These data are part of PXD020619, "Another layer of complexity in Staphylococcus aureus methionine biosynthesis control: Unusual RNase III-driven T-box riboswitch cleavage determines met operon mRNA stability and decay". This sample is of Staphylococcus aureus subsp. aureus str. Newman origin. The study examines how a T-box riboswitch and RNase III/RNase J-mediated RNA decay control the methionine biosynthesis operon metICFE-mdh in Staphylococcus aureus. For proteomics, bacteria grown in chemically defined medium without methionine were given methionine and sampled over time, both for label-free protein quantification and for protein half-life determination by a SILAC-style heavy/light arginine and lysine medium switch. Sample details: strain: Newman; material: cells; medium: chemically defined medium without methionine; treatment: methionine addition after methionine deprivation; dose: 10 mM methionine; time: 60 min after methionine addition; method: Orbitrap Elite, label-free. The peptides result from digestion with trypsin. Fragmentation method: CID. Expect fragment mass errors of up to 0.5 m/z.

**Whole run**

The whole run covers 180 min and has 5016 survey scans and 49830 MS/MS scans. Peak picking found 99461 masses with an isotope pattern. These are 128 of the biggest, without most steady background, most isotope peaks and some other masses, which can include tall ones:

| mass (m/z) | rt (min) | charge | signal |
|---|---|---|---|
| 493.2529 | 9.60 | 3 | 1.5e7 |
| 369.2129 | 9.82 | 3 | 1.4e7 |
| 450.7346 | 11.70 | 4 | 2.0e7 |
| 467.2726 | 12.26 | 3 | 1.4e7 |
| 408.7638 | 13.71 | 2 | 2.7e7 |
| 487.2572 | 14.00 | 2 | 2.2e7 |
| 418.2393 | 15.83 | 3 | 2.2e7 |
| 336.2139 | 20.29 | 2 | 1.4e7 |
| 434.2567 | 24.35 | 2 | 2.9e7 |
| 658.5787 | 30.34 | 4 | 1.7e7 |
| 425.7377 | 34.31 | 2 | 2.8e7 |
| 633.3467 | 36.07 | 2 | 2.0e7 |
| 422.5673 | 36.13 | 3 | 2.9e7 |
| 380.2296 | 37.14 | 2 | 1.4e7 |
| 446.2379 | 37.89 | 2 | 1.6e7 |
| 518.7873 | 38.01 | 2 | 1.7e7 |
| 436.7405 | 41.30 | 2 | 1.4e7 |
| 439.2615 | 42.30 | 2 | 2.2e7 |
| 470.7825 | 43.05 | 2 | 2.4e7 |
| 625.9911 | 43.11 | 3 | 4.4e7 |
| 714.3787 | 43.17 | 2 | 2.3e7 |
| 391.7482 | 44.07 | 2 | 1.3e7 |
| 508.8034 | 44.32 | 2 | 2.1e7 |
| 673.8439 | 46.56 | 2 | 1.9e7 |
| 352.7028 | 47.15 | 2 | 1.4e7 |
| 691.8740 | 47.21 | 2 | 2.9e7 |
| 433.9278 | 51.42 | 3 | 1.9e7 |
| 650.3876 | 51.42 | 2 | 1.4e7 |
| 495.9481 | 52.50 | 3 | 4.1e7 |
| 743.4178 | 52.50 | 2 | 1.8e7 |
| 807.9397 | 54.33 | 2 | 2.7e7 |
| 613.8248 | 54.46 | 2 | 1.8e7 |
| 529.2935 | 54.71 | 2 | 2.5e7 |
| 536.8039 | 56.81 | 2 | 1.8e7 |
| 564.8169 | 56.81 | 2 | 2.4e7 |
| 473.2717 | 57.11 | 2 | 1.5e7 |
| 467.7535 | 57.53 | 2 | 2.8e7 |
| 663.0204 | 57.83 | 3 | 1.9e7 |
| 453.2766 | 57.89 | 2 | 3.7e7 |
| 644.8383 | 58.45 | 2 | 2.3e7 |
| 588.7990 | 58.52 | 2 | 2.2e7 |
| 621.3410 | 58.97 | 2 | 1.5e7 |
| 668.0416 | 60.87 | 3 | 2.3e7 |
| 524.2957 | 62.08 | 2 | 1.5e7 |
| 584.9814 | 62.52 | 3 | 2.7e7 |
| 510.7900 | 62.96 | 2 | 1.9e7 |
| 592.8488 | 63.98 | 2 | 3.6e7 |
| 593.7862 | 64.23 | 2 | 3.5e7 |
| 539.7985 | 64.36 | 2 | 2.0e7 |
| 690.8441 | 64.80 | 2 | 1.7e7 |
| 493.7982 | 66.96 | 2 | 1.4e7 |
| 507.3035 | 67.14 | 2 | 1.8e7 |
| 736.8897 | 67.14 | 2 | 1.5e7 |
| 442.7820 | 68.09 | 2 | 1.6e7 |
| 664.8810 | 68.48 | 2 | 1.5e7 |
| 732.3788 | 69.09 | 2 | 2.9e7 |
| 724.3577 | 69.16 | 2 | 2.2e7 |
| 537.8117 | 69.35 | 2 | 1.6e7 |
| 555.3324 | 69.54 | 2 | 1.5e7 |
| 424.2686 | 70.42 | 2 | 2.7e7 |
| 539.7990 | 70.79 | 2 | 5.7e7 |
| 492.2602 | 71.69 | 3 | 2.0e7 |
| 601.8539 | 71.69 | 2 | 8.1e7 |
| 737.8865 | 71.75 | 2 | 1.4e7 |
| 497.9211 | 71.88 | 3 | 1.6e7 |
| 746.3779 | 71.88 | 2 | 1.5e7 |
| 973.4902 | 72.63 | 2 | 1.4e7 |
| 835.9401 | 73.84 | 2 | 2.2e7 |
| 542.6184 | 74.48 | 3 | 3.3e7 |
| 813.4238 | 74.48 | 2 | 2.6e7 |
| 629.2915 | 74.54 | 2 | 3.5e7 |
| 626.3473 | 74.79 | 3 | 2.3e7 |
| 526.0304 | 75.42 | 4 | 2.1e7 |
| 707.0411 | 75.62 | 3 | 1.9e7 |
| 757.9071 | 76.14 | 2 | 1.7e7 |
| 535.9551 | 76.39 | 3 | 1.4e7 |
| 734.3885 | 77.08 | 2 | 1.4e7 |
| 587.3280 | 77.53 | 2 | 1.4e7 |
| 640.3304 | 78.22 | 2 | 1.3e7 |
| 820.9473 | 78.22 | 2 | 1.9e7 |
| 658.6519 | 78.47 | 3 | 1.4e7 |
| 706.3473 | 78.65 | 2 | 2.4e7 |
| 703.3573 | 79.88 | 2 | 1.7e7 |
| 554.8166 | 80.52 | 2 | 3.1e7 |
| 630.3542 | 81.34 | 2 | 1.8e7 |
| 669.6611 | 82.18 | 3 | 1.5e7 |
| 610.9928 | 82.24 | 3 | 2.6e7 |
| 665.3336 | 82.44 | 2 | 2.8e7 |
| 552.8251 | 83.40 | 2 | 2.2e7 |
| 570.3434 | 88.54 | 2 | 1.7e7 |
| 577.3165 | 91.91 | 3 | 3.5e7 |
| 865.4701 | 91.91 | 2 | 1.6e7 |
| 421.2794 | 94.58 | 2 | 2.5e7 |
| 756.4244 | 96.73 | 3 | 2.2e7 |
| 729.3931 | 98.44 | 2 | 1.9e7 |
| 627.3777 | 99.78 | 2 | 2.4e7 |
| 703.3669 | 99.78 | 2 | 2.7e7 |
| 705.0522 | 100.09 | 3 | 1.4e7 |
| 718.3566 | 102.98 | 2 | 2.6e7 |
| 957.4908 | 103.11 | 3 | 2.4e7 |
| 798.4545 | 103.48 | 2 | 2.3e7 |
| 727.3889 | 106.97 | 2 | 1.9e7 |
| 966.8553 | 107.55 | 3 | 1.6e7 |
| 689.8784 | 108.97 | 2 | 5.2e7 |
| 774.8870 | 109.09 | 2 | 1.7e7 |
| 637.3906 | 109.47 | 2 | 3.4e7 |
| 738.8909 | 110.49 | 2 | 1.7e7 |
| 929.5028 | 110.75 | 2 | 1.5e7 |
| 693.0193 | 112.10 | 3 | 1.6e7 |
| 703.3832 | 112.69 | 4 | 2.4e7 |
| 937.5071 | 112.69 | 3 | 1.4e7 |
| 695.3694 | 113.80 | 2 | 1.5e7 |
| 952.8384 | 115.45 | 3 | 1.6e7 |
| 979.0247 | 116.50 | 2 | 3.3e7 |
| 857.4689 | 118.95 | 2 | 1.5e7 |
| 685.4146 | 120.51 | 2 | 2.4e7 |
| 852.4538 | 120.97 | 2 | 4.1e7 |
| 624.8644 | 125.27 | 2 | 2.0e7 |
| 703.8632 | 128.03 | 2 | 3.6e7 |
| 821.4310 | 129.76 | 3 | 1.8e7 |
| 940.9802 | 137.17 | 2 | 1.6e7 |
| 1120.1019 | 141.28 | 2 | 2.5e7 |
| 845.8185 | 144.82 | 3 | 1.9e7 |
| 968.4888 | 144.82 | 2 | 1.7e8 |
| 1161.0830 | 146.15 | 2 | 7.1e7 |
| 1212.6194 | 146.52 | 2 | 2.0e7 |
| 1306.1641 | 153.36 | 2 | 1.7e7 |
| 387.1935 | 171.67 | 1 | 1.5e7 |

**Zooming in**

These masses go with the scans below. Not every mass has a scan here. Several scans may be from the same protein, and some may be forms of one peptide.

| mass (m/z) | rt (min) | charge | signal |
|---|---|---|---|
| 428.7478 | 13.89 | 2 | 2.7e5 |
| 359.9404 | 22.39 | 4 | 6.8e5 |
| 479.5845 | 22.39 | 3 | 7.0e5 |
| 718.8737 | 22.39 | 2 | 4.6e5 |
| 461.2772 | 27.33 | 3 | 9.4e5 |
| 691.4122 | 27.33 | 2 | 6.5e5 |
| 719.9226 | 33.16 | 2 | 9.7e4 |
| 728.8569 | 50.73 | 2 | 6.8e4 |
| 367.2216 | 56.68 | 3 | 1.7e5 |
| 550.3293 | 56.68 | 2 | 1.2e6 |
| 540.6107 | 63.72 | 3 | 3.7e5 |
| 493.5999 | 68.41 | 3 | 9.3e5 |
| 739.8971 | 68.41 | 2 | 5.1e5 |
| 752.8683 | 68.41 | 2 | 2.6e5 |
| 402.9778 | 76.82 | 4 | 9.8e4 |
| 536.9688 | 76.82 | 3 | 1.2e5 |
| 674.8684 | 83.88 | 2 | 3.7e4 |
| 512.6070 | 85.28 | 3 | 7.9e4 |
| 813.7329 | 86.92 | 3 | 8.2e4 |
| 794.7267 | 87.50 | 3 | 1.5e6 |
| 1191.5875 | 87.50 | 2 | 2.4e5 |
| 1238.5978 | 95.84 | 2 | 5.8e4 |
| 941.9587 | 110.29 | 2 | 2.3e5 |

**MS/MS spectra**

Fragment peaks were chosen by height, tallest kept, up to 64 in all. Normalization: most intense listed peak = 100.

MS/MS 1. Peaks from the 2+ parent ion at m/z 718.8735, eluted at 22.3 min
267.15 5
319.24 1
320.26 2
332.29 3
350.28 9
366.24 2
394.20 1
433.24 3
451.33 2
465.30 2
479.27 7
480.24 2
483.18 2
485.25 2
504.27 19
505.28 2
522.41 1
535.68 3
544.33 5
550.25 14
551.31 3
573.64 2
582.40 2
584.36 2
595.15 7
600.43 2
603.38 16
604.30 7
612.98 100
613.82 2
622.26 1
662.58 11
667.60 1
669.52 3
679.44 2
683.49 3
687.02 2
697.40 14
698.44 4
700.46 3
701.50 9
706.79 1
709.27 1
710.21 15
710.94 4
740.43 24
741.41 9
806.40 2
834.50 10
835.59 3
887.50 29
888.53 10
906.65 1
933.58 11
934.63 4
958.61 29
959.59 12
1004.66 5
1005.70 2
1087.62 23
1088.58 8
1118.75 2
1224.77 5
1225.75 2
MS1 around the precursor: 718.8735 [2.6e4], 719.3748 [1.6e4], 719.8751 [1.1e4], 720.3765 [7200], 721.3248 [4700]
Ion assignments:
m/z 319.24: y3
m/z 433.24: y4
m/z 504.27: y5
m/z 603.38: y6
m/z 740.43: y7
m/z 887.50: y8
m/z 958.61: y9
m/z 1087.62: y10
m/z 544.33: y10^2
m/z 1224.77: y11
m/z 612.98: y11^2
m/z 662.58: y12^2
m/z 350.28: b3
m/z 479.27: b4
m/z 550.25: b5
m/z 697.40: b6
m/z 834.50: b7
m/z 933.58: b8
m/z 1004.66: b9
m/z 332.29: b3-H2O
m/z 679.44: b6-H2O
m/z 669.52: a6
m/z 806.40: a7
m/z 710.21: prec-H2O^2
m/z 480.24: b4+i
m/z 505.28: y5+i
m/z 551.31: b5+i
m/z 604.30: y6+i
m/z 698.44: b6+i
m/z 741.41: y7+i
m/z 835.59: b7+i
m/z 888.53: y8+i
m/z 934.63: b8+i
m/z 959.59: y9+i
m/z 1005.70: b9+i
m/z 1088.58: y10+i
m/z 1225.75: y11+i
Possible sequences:
#1 IVHEAFHVANSGR - 99%

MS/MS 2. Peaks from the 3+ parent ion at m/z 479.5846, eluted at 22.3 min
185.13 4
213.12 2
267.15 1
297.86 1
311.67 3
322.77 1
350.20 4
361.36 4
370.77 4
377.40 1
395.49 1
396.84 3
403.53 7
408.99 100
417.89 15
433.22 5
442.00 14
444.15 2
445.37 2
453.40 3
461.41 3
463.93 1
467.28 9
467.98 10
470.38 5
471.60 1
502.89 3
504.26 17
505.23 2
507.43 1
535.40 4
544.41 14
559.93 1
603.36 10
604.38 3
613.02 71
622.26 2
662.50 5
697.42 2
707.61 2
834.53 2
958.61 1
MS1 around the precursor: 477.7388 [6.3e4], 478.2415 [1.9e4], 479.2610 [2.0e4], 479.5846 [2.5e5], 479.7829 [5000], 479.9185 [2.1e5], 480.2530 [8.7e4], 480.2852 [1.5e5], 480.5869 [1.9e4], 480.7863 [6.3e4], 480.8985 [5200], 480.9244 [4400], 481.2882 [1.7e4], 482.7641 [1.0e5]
Same neutral mass as scan 1, in a different charge state and at about the same time. Recurring here: that scan's b3, b6, y4, y5, y6, y10^2, y11^2 and y12^2.
Ion assignments:
m/z 433.22: y4
m/z 504.26: y5
m/z 603.36: y6
m/z 370.77: y7^2
m/z 544.41: y10^2
m/z 613.02: y11^2
m/z 662.50: y12^2
m/z 442.00: y12^3
m/z 213.12: b2
m/z 350.20: b3
m/z 697.42: b6
m/z 417.89: b7^2
m/z 467.28: b8^2
m/z 502.89: b9^2
m/z 535.40: y10-H2O^2
m/z 185.13: a2
m/z 408.99: y11^3 or b7-H2O^2
m/z 505.23: y5+i
m/z 604.38: y6+i
Possible sequences:
#1 IVHEAFHVANSGR - 99%

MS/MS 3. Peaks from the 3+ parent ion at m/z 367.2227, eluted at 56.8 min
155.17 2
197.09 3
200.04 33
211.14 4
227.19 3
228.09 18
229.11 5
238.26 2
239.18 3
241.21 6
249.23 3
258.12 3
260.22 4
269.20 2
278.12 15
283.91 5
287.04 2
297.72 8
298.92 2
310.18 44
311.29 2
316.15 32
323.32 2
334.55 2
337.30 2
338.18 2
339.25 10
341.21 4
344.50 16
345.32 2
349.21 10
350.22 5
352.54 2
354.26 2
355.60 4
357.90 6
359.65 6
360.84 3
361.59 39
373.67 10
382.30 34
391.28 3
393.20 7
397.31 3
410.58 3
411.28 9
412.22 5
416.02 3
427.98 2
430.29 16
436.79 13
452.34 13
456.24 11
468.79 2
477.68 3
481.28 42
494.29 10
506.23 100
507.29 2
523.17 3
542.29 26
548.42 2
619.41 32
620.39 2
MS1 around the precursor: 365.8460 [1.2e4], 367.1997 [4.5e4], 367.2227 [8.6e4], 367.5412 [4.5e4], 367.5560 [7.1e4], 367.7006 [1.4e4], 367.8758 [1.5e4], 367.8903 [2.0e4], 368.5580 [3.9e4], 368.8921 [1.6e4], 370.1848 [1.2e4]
Ion assignments:
m/z 391.28: y3
m/z 506.23: y4
m/z 619.41: y5
m/z 310.18: y5^2
m/z 382.30: b4
m/z 481.28: b5
m/z 361.59: prec-H2O^3
m/z 507.29: y4+i
m/z 620.39: y5+i
Possible sequences:
#1 KGPVVIDFPK - 85%
#2 none of these - 15%

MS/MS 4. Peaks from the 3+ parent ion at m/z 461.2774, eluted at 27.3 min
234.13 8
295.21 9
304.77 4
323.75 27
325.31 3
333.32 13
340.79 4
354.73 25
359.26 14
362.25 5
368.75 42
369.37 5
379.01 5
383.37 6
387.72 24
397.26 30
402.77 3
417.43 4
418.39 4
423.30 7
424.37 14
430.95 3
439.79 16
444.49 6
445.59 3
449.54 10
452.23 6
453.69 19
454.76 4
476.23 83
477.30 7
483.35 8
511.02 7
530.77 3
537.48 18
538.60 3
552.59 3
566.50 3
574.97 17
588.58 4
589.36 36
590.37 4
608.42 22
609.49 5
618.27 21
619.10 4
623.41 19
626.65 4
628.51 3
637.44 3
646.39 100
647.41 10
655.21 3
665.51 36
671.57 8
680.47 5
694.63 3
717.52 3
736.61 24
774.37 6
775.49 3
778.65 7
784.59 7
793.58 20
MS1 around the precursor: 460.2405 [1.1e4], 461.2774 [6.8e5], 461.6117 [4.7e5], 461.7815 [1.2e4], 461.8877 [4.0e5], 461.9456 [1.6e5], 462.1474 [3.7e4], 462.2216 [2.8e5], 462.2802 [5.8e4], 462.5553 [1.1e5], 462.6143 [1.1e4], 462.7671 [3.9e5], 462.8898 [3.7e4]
Ion assignments:
m/z 234.13: y2
m/z 362.25: y3
m/z 476.23: y4
m/z 589.36: y5
m/z 295.21: y5^2
m/z 646.39: y6
m/z 323.75: y6^2
m/z 717.52: y7
m/z 359.26: y7^2
m/z 387.72: y8^2
m/z 423.30: y9^2
m/z 325.31: b3
m/z 424.37: b4
m/z 537.48: b5
m/z 608.42: b6
m/z 665.51: b7
m/z 333.32: b7^2
m/z 736.61: b8
m/z 368.75: b8^2
m/z 793.58: b9
m/z 397.26: b9^2
m/z 453.69: b10^2
m/z 511.02: b11^2
m/z 574.97: b12^2
m/z 477.30: y4+i
m/z 538.60: b5+i
m/z 609.49: b6+i
m/z 647.41: y6+i
Possible sequences:
#1 KPVVLAGAGINQSK - 99%

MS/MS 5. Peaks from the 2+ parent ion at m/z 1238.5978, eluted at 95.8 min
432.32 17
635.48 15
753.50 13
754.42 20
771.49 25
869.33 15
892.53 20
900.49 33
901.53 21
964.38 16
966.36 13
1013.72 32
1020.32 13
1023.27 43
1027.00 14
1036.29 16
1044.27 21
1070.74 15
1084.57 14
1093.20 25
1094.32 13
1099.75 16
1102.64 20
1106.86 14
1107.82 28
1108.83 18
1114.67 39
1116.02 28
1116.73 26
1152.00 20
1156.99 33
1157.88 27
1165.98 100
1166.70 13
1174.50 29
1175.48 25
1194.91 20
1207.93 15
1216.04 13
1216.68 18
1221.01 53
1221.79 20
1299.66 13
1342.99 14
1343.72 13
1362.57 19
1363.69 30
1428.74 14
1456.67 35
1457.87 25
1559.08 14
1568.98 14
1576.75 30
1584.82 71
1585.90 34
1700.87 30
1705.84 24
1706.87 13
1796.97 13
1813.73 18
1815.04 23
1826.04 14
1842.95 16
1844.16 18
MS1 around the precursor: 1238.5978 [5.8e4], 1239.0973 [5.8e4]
Ion assignments:
m/z 432.32: y3
m/z 771.49: y6
m/z 900.49: y7
m/z 1013.72: y8
m/z 1114.67: y9
m/z 1456.67: y12
m/z 1584.82: y13
m/z 1813.73: y15
m/z 1044.27: y17^2
m/z 892.53: b7
m/z 1020.32: b8
m/z 1362.57: b11
m/z 1576.75: b13
m/z 1705.84: b14
m/z 1842.95: b15
m/z 1023.27: b17^2
m/z 1165.98: b19^2
m/z 753.50: y6-H2O
m/z 754.42: y6-NH3
m/z 1796.97: y15-NH3
m/z 1216.68: b10-NH3
m/z 1826.04: b15-NH3
m/z 635.48: a5
m/z 901.53: y7+i
m/z 1585.90: y13+i
m/z 1706.87: b14+i
Possible sequences:
#1 FLEC[Carbamidomethyl]LNDKNVETIEHSDWVK - 99%

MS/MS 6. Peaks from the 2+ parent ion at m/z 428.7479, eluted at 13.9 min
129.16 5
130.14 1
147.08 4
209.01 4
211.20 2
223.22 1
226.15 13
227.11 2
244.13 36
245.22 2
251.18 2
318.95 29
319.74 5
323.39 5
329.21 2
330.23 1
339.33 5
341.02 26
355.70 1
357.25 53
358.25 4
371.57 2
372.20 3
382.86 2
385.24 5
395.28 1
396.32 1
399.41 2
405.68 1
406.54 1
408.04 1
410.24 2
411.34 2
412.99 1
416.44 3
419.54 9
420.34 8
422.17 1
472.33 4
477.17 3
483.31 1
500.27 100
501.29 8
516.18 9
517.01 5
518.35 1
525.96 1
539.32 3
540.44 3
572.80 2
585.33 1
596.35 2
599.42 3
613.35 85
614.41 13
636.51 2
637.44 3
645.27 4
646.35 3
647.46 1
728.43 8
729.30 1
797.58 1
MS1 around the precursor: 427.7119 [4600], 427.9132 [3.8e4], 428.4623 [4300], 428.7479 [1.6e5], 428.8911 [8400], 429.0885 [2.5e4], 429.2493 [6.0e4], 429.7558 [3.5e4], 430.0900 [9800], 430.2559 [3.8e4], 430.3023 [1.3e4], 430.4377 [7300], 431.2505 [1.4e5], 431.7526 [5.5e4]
Ion assignments:
m/z 147.08: y1
m/z 244.13: y2
m/z 472.33: y4
m/z 385.24: b3
m/z 500.27: b4
m/z 613.35: b5
m/z 226.15: y2-H2O
m/z 339.33: y3-H2O
m/z 357.25: y3 or a3
m/z 419.54: prec-H2O^2
m/z 501.29: b4+i
m/z 614.41: b5+i
Possible sequences:
#1 RVEDIPK - 99%

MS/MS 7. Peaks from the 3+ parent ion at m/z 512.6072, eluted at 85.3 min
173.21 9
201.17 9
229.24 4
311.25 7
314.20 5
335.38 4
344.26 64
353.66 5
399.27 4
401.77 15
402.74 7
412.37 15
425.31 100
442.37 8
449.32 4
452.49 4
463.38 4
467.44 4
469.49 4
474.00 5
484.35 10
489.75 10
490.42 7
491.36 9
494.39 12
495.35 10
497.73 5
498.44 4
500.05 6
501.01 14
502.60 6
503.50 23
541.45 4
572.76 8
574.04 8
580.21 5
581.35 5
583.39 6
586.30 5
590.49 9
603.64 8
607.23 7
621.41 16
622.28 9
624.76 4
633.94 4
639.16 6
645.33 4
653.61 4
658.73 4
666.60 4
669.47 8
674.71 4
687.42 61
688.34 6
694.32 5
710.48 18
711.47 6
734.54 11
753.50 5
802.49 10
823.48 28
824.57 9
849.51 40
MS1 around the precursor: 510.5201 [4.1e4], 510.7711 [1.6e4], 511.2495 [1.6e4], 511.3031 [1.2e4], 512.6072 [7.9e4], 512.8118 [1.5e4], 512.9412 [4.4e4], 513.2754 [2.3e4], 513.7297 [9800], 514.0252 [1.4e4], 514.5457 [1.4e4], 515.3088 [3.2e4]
Ion assignments:
m/z 503.50: y4
m/z 590.49: y5
m/z 687.42: y6
m/z 344.26: y6^2
m/z 802.49: y7
m/z 401.77: y7^2
m/z 633.94: y11^2
m/z 621.41: b5
m/z 734.54: b6
m/z 849.51: b7
m/z 425.31: b7^2
m/z 474.00: b8^2
m/z 669.47: y6-H2O
m/z 688.34: y6+i
Possible sequences:
#1 [Carbamidomethyl]-IVHVDIDPSEINK - 50%
#2 IVH[Carbamidomethyl]VDIDPSEINK - 10%
#3 none of these - 40%

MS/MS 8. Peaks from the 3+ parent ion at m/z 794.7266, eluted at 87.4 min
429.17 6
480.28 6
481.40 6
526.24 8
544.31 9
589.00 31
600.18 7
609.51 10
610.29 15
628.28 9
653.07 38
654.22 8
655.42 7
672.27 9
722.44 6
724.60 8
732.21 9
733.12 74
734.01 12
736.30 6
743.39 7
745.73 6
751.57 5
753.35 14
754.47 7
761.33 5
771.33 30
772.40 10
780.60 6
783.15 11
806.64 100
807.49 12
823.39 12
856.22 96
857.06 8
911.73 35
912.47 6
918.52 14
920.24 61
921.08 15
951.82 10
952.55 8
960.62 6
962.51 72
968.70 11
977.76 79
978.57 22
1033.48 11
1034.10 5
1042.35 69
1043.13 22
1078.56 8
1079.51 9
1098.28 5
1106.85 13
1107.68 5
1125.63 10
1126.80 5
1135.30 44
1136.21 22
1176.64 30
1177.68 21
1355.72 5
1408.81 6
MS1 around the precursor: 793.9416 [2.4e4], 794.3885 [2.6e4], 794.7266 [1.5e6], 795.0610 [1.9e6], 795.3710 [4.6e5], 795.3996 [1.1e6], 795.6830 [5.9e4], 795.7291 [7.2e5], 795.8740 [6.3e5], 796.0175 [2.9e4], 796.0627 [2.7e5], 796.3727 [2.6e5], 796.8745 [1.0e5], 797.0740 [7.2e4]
Ion assignments:
m/z 480.28: y4
m/z 609.51: y5
m/z 722.44: y6
m/z 823.39: y7
m/z 1079.51: y9
m/z 1176.64: y10
m/z 589.00: y10^2
m/z 653.07: y11^2
m/z 733.12: y12^2
m/z 806.64: y13^2
m/z 856.22: y14^2
m/z 920.24: y15^2
m/z 977.76: y16^2
m/z 1042.35: y17^2
m/z 1106.85: y18^2
m/z 1135.30: y19^2
m/z 429.17: b4
m/z 544.31: b5
m/z 672.27: b6
m/z 771.33: b7
m/z 918.52: b8
m/z 1078.56: b9
m/z 780.60: b13^2
m/z 968.70: y16-H2O^2
m/z 526.24: b5-H2O
m/z 753.35: b7-H2O
m/z 743.39: a7
m/z 754.47: b7-H2O+i
m/z 772.40: b7+i
m/z 1177.68: y10+i
Possible sequences:
#1 LGEEDQVFC[Carbamidomethyl]KPQQTIEYIGK - 99%

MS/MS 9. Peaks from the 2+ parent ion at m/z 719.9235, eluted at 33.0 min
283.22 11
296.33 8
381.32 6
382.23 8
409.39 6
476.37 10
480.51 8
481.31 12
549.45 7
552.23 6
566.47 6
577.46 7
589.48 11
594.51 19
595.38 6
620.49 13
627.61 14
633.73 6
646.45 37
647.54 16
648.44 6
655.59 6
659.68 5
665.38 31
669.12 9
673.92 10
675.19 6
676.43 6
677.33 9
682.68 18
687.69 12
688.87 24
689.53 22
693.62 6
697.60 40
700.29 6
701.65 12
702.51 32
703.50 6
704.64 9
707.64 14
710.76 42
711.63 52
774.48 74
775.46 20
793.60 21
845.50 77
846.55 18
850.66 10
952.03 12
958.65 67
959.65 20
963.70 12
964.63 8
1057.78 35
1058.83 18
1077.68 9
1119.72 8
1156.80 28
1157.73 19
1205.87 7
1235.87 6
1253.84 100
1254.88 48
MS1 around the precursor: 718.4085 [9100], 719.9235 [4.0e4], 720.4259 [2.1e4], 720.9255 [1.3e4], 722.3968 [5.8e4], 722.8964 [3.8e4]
Relative to scan 4, the neutral mass is about 57.02 Da heavier. Recurring here: scan 4's y4, y5 and y6. Moved by the same mass: that scan's b3 to 382.23, b4 to 481.31, b5 to 594.51, b6 to 665.38, b8 to 793.60.
Ion assignments:
m/z 476.37: y4
m/z 589.48: y5
m/z 646.45: y6
m/z 774.48: y8
m/z 845.50: y9
m/z 958.65: y10
m/z 1057.78: y11
m/z 1156.80: y12
m/z 1253.84: y13
m/z 627.61: y13^2
m/z 283.22: b2
m/z 382.23: b3
m/z 481.31: b4
m/z 594.51: b5
m/z 665.38: b6
m/z 793.60: b8
m/z 850.66: b9
m/z 963.70: b10
m/z 1077.68: b11
m/z 1205.87: b12
m/z 1235.87: y13-H2O
m/z 577.46: b5-NH3
m/z 704.64: b7-H2O
m/z 566.47: a5
m/z 710.76: prec-H2O^2
m/z 595.38: b5+i
m/z 775.46: y8+i
m/z 846.55: y9+i
m/z 959.65: y10+i
m/z 964.63: b10+i
m/z 1058.83: y11+i
m/z 1157.73: y12+i
m/z 1254.88: y13+i
Possible sequences:
#1 [Carbamidomethyl]-KPVVLAGAGINQSK - 65%
#2 K[Carbamidomethyl]PVVLAGAGINQSK - 25%

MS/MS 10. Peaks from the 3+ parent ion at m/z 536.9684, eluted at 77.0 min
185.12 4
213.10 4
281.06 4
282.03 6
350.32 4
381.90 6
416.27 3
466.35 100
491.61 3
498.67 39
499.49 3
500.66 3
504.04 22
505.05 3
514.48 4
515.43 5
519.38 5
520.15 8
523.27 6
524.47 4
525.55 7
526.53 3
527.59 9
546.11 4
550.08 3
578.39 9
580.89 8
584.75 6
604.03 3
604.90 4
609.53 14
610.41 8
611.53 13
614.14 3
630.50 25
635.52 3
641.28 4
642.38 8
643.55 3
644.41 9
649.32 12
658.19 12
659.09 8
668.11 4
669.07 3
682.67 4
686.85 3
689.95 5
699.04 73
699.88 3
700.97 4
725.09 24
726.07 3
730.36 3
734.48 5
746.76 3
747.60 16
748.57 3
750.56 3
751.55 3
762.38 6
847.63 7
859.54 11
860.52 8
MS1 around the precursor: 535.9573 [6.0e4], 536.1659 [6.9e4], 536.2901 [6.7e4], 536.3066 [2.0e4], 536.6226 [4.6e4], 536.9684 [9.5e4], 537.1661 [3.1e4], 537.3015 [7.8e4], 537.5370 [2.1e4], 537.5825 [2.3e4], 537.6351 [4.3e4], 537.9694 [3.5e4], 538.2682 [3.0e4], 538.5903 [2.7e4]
Ion assignments:
m/z 578.39: y4
m/z 649.32: y5
m/z 762.38: y6
m/z 630.50: y11^2
m/z 699.04: y12^2
m/z 466.35: y12^3
m/z 504.04: y13^3
m/z 213.10: b2
m/z 350.32: b3
m/z 734.48: b7
m/z 847.63: b8
Possible sequences:
#1 VIHVDLGIIADC[Carbamidomethyl]KR - 99%

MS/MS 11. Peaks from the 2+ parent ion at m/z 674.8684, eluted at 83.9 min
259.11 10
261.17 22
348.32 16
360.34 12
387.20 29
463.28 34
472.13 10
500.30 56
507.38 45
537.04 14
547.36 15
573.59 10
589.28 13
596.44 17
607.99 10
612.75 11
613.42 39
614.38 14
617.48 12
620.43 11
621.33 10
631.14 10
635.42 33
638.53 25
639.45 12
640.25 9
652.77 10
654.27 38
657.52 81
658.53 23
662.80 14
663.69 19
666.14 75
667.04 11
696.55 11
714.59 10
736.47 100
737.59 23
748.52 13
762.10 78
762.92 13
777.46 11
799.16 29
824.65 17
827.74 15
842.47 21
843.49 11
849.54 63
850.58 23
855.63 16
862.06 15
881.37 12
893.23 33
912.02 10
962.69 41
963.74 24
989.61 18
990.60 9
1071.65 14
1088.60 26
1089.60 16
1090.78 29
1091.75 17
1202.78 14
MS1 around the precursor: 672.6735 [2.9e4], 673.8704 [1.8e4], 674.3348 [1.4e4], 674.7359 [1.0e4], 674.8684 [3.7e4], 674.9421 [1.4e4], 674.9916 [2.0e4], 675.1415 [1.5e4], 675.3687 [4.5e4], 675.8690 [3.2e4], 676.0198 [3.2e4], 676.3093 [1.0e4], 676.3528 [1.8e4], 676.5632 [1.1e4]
Ion assignments:
m/z 261.17: y2
m/z 360.34: y3
m/z 507.38: y4
m/z 635.42: y5
m/z 736.47: y6
m/z 849.54: y7
m/z 962.69: y8
m/z 1090.78: y9
m/z 259.11: b2
m/z 387.20: b3
m/z 500.30: b4
m/z 613.42: b5
m/z 842.47: b7
m/z 989.61: b8
m/z 1088.60: b9
m/z 1202.78: b10
m/z 596.44: b5-NH3
m/z 1071.65: b9-NH3
m/z 666.14: prec-H2O^2
m/z 614.38: b5+i
m/z 737.59: y6+i
m/z 843.49: b7+i
m/z 850.58: y7+i
m/z 963.74: y8+i
m/z 990.60: b8+i
m/z 1089.60: b9+i
m/z 1091.75: y9+i
Possible sequences:
#1 [Carbamidomethyl]-SNQLLTQFVNK - 70%
#2 none of these - 30%

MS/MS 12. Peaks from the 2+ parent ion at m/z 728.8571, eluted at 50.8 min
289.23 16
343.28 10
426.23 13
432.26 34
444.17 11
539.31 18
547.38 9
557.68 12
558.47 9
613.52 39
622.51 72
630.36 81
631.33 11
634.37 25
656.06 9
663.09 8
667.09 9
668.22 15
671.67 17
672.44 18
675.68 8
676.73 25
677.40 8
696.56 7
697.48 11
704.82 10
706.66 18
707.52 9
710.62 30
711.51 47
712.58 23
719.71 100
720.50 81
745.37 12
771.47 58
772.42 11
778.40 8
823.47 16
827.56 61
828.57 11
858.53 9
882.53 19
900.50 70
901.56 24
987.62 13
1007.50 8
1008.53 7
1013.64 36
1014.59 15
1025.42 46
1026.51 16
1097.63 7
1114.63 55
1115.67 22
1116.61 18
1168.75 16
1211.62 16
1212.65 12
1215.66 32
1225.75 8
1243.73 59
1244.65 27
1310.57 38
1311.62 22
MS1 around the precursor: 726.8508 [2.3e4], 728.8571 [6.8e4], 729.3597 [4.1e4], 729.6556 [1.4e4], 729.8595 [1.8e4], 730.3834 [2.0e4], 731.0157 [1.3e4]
Compared with scan 5, the neutral mass is about 1019.48 Da lighter. The peaks in common include scan 5's y3, y6, y7, y8 and y9. Moved by the same mass, divided by the ion's charge: scan 5's b11 to 343.28 (b3 here), b15 to 823.47 (b7 here), b19^2 to 656.06 (b11^2 here).
Ion assignments:
m/z 432.26: y3
m/z 547.38: y4
m/z 634.37: y5
m/z 771.47: y6
m/z 900.50: y7
m/z 1013.64: y8
m/z 1114.63: y9
m/z 1243.73: y10
m/z 622.51: y10^2
m/z 343.28: b3
m/z 444.17: b4
m/z 823.47: b7
m/z 1025.42: b9
m/z 1211.62: b10
m/z 1310.57: b11
m/z 656.06: b11^2
m/z 1097.63: y9-NH3
m/z 1225.75: y10-H2O
m/z 663.09: y11-H2O^2
m/z 426.23: b4-H2O
m/z 539.31: b5-H2O
m/z 1007.50: b9-H2O
m/z 882.53: y7-H2O or a8
m/z 719.71: prec-H2O^2
m/z 772.42: y6+i
m/z 901.56: y7+i
m/z 1014.59: y8+i
m/z 1026.51: b9+i
m/z 1115.67: y9+i
m/z 1212.65: b10+i
m/z 1244.65: y10+i
m/z 1311.62: b11+i
Possible sequences:
#1 NVETIEHSDWVK - 99%

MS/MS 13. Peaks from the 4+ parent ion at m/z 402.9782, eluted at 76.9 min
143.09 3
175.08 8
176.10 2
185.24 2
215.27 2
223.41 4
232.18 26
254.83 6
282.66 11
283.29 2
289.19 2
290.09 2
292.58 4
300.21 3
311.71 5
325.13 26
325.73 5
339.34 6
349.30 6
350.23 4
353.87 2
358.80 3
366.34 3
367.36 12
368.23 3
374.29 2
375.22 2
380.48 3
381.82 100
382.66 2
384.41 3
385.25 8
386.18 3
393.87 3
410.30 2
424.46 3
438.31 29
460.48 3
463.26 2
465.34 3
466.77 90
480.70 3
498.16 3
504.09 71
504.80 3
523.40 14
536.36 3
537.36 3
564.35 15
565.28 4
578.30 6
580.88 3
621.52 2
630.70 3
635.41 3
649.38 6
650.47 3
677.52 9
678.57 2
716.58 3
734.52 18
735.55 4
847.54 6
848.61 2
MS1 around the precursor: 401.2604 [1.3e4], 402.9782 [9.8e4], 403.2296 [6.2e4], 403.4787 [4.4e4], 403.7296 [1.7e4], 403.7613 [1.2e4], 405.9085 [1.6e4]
Same neutral mass as scan 10, at another charge and at about the same time. The peaks in common include scan 10's b7, b8, y4, y5 and y13^3.
Ion assignments:
m/z 175.08: y1
m/z 463.26: y3
m/z 232.18: y3^2
m/z 578.30: y4
m/z 649.38: y5
m/z 325.13: y5^2
m/z 381.82: y6^2
m/z 438.31: y7^2
m/z 466.77: y8^2
m/z 523.40: y9^2
m/z 580.88: y10^2
m/z 504.09: y13^3
m/z 564.35: b5
m/z 282.66: b5^2
m/z 677.52: b6
m/z 734.52: b7
m/z 847.54: b8
m/z 424.46: b8^2
m/z 185.24: a2
m/z 565.28: b5+i
m/z 650.47: y5+i
m/z 678.57: b6+i
m/z 735.55: b7+i
m/z 848.61: b8+i
Possible sequences:
#1 VIHVDLGIIADC[Carbamidomethyl]KR - 99%

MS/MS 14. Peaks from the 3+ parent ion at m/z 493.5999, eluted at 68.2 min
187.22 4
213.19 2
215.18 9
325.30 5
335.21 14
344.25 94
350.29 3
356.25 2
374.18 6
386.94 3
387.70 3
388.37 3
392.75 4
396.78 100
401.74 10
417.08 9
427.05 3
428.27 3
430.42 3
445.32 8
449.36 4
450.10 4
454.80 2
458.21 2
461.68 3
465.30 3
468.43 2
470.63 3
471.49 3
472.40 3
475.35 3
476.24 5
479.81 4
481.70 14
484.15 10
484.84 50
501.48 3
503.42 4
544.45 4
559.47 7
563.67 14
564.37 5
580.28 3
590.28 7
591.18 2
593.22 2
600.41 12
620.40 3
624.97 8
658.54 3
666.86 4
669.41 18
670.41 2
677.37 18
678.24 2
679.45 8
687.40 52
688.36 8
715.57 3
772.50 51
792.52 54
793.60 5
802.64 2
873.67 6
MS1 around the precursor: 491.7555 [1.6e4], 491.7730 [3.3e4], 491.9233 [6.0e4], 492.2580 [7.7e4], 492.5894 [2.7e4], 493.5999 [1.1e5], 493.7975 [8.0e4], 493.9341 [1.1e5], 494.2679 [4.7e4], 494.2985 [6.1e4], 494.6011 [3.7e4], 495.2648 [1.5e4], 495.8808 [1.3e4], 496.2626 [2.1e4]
Ion assignments:
m/z 374.18: y3
m/z 590.28: y5
m/z 687.40: y6
m/z 344.25: y6^2
m/z 401.74: y7^2
m/z 458.21: y8^2
m/z 213.19: b2
m/z 350.29: b3
m/z 564.37: b5
m/z 677.37: b6
m/z 792.52: b7
m/z 396.78: b7^2
m/z 445.32: b8^2
m/z 666.86: b12^2
m/z 356.25: y3-H2O
m/z 335.21: y6-H2O^2
m/z 591.18: y5+i
m/z 678.24: b6+i
m/z 688.36: y6+i
m/z 793.60: b7+i
Possible sequences:
#1 IVHVDIDPSEINK - 99%

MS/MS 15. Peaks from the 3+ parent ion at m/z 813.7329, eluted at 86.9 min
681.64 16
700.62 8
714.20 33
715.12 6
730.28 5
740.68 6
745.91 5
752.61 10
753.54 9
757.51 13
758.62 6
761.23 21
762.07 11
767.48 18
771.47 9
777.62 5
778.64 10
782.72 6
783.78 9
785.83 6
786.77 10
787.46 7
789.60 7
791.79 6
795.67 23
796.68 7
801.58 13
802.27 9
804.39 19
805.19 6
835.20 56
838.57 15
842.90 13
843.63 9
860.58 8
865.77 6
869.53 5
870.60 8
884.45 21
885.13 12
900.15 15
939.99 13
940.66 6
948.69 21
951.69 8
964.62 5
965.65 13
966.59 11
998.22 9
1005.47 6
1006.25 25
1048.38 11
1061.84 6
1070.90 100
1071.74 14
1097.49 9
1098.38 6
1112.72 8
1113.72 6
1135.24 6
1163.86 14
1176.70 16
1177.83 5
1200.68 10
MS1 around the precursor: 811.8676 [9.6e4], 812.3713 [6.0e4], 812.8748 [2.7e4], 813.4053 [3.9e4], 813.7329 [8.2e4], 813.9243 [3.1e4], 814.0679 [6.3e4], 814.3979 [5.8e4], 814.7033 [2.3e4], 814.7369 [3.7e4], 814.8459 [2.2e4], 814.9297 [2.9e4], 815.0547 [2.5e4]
Relative to scan 8, the neutral mass is about 57.02 Da heavier. The peaks in common include scan 8's b7 and y10. Shifted by that mass, divided by the ion's charge: that scan's y11^2 to 681.64, y13^2 to 835.20, y14^2 to 884.45, y15^2 to 948.69, y16^2 to 1006.25.
Ion assignments:
m/z 951.69: y8
m/z 1176.70: y10
m/z 681.64: y11^2
m/z 835.20: y13^2
m/z 884.45: y14^2
m/z 948.69: y15^2
m/z 1006.25: y16^2
m/z 1070.90: y17^2
m/z 714.20: y17^3
m/z 1135.24: y18^2
m/z 1163.86: y19^2
m/z 771.47: b7
m/z 1177.83: y10+i
Possible sequences:
#1 LGEEDQVFC[Carbamidomethyl]K[Carbamidomethyl]PQQTIEYIGK - 85%
#2 none of these - 15%

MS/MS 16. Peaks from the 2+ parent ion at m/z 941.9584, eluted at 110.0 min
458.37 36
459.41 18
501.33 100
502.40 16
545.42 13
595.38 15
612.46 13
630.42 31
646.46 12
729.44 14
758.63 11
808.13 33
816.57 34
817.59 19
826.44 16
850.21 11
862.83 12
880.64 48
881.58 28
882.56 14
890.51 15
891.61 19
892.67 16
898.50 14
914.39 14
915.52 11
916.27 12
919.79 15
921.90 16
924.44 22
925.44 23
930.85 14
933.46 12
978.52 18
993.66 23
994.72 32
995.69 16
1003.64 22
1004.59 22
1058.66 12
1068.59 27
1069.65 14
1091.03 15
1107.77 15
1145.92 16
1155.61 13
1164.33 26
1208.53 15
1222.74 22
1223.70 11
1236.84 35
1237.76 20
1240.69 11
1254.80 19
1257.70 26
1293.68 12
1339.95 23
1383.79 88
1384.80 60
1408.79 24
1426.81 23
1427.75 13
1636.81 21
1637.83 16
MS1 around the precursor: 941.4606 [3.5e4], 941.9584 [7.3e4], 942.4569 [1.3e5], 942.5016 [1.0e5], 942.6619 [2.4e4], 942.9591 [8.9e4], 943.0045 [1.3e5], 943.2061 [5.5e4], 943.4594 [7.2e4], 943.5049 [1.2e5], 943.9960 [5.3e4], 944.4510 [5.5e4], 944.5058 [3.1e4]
Ion assignments:
m/z 458.37: y4
m/z 545.42: y5
m/z 646.46: y6
m/z 880.64: y8
m/z 993.66: y9
m/z 890.51: b8
m/z 1003.64: b9
m/z 1408.79: b13-NH3
m/z 881.58: y8+i
Possible sequences:
#1 DAFQEADILSM[Oxidation]TSPITK - 90%

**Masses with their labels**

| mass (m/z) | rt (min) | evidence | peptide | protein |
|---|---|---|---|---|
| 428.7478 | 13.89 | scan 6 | RVEDIPK | ilvB |
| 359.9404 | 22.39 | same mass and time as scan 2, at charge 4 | IVHEAFHVANSGR | ilvB |
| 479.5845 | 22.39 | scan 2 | IVHEAFHVANSGR | ilvB |
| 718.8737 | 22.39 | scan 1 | IVHEAFHVANSGR | ilvB |
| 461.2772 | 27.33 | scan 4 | KPVVLAGAGINQSK | ilvB |
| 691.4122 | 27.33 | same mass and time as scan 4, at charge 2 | KPVVLAGAGINQSK | ilvB |
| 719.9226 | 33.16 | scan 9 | [Carbamidomethyl]-KPVVLAGAGINQSK (site uncertain) | ilvB |
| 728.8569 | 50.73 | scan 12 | NVETIEHSDWVK | ilvB |
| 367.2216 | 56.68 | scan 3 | KGPVVIDFPK | ilvB |
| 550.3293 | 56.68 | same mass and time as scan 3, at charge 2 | KGPVVIDFPK | ilvB |
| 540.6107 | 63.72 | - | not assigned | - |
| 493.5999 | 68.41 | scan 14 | IVHVDIDPSEINK | ilvB |
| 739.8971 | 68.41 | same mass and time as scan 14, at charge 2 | IVHVDIDPSEINK | ilvB |
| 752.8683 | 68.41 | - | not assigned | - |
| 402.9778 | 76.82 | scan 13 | VIHVDLGIIADC[Carbamidomethyl]KR | ilvB |
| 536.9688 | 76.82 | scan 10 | VIHVDLGIIADC[Carbamidomethyl]KR | ilvB |
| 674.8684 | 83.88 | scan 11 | [Carbamidomethyl]-SNQLLTQFVNK (uncertain) | ilvB, if the peptide is right |
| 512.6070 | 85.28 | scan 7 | [Carbamidomethyl]-IVHVDIDPSEINK (uncertain) | ilvB, if the peptide is right |
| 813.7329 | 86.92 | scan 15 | LGEEDQVFC[Carbamidomethyl]K[Carbamidomethyl]PQQTIEYIGK | ilvB |
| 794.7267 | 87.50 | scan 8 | LGEEDQVFC[Carbamidomethyl]KPQQTIEYIGK | ilvB |
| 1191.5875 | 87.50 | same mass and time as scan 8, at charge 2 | LGEEDQVFC[Carbamidomethyl]KPQQTIEYIGK | ilvB |
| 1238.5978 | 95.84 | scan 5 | FLEC[Carbamidomethyl]LNDKNVETIEHSDWVK | ilvB |
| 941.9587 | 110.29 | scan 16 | DAFQEADILSM[Oxidation]TSPITK | ilvB |

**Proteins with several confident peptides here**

- Scans 1, 2, 3, 4, 5, 6, 8, 9, 10, 12, 13, 14, 15 and 16: 10 peptides of Acetolactate synthase (ilvB, A0A0H3K9N7). These scans cover residues 141-157, 164-193, 236-249, 328-374 and 387-406 of its 589 residues. Scans 7 and 11 may belong here too.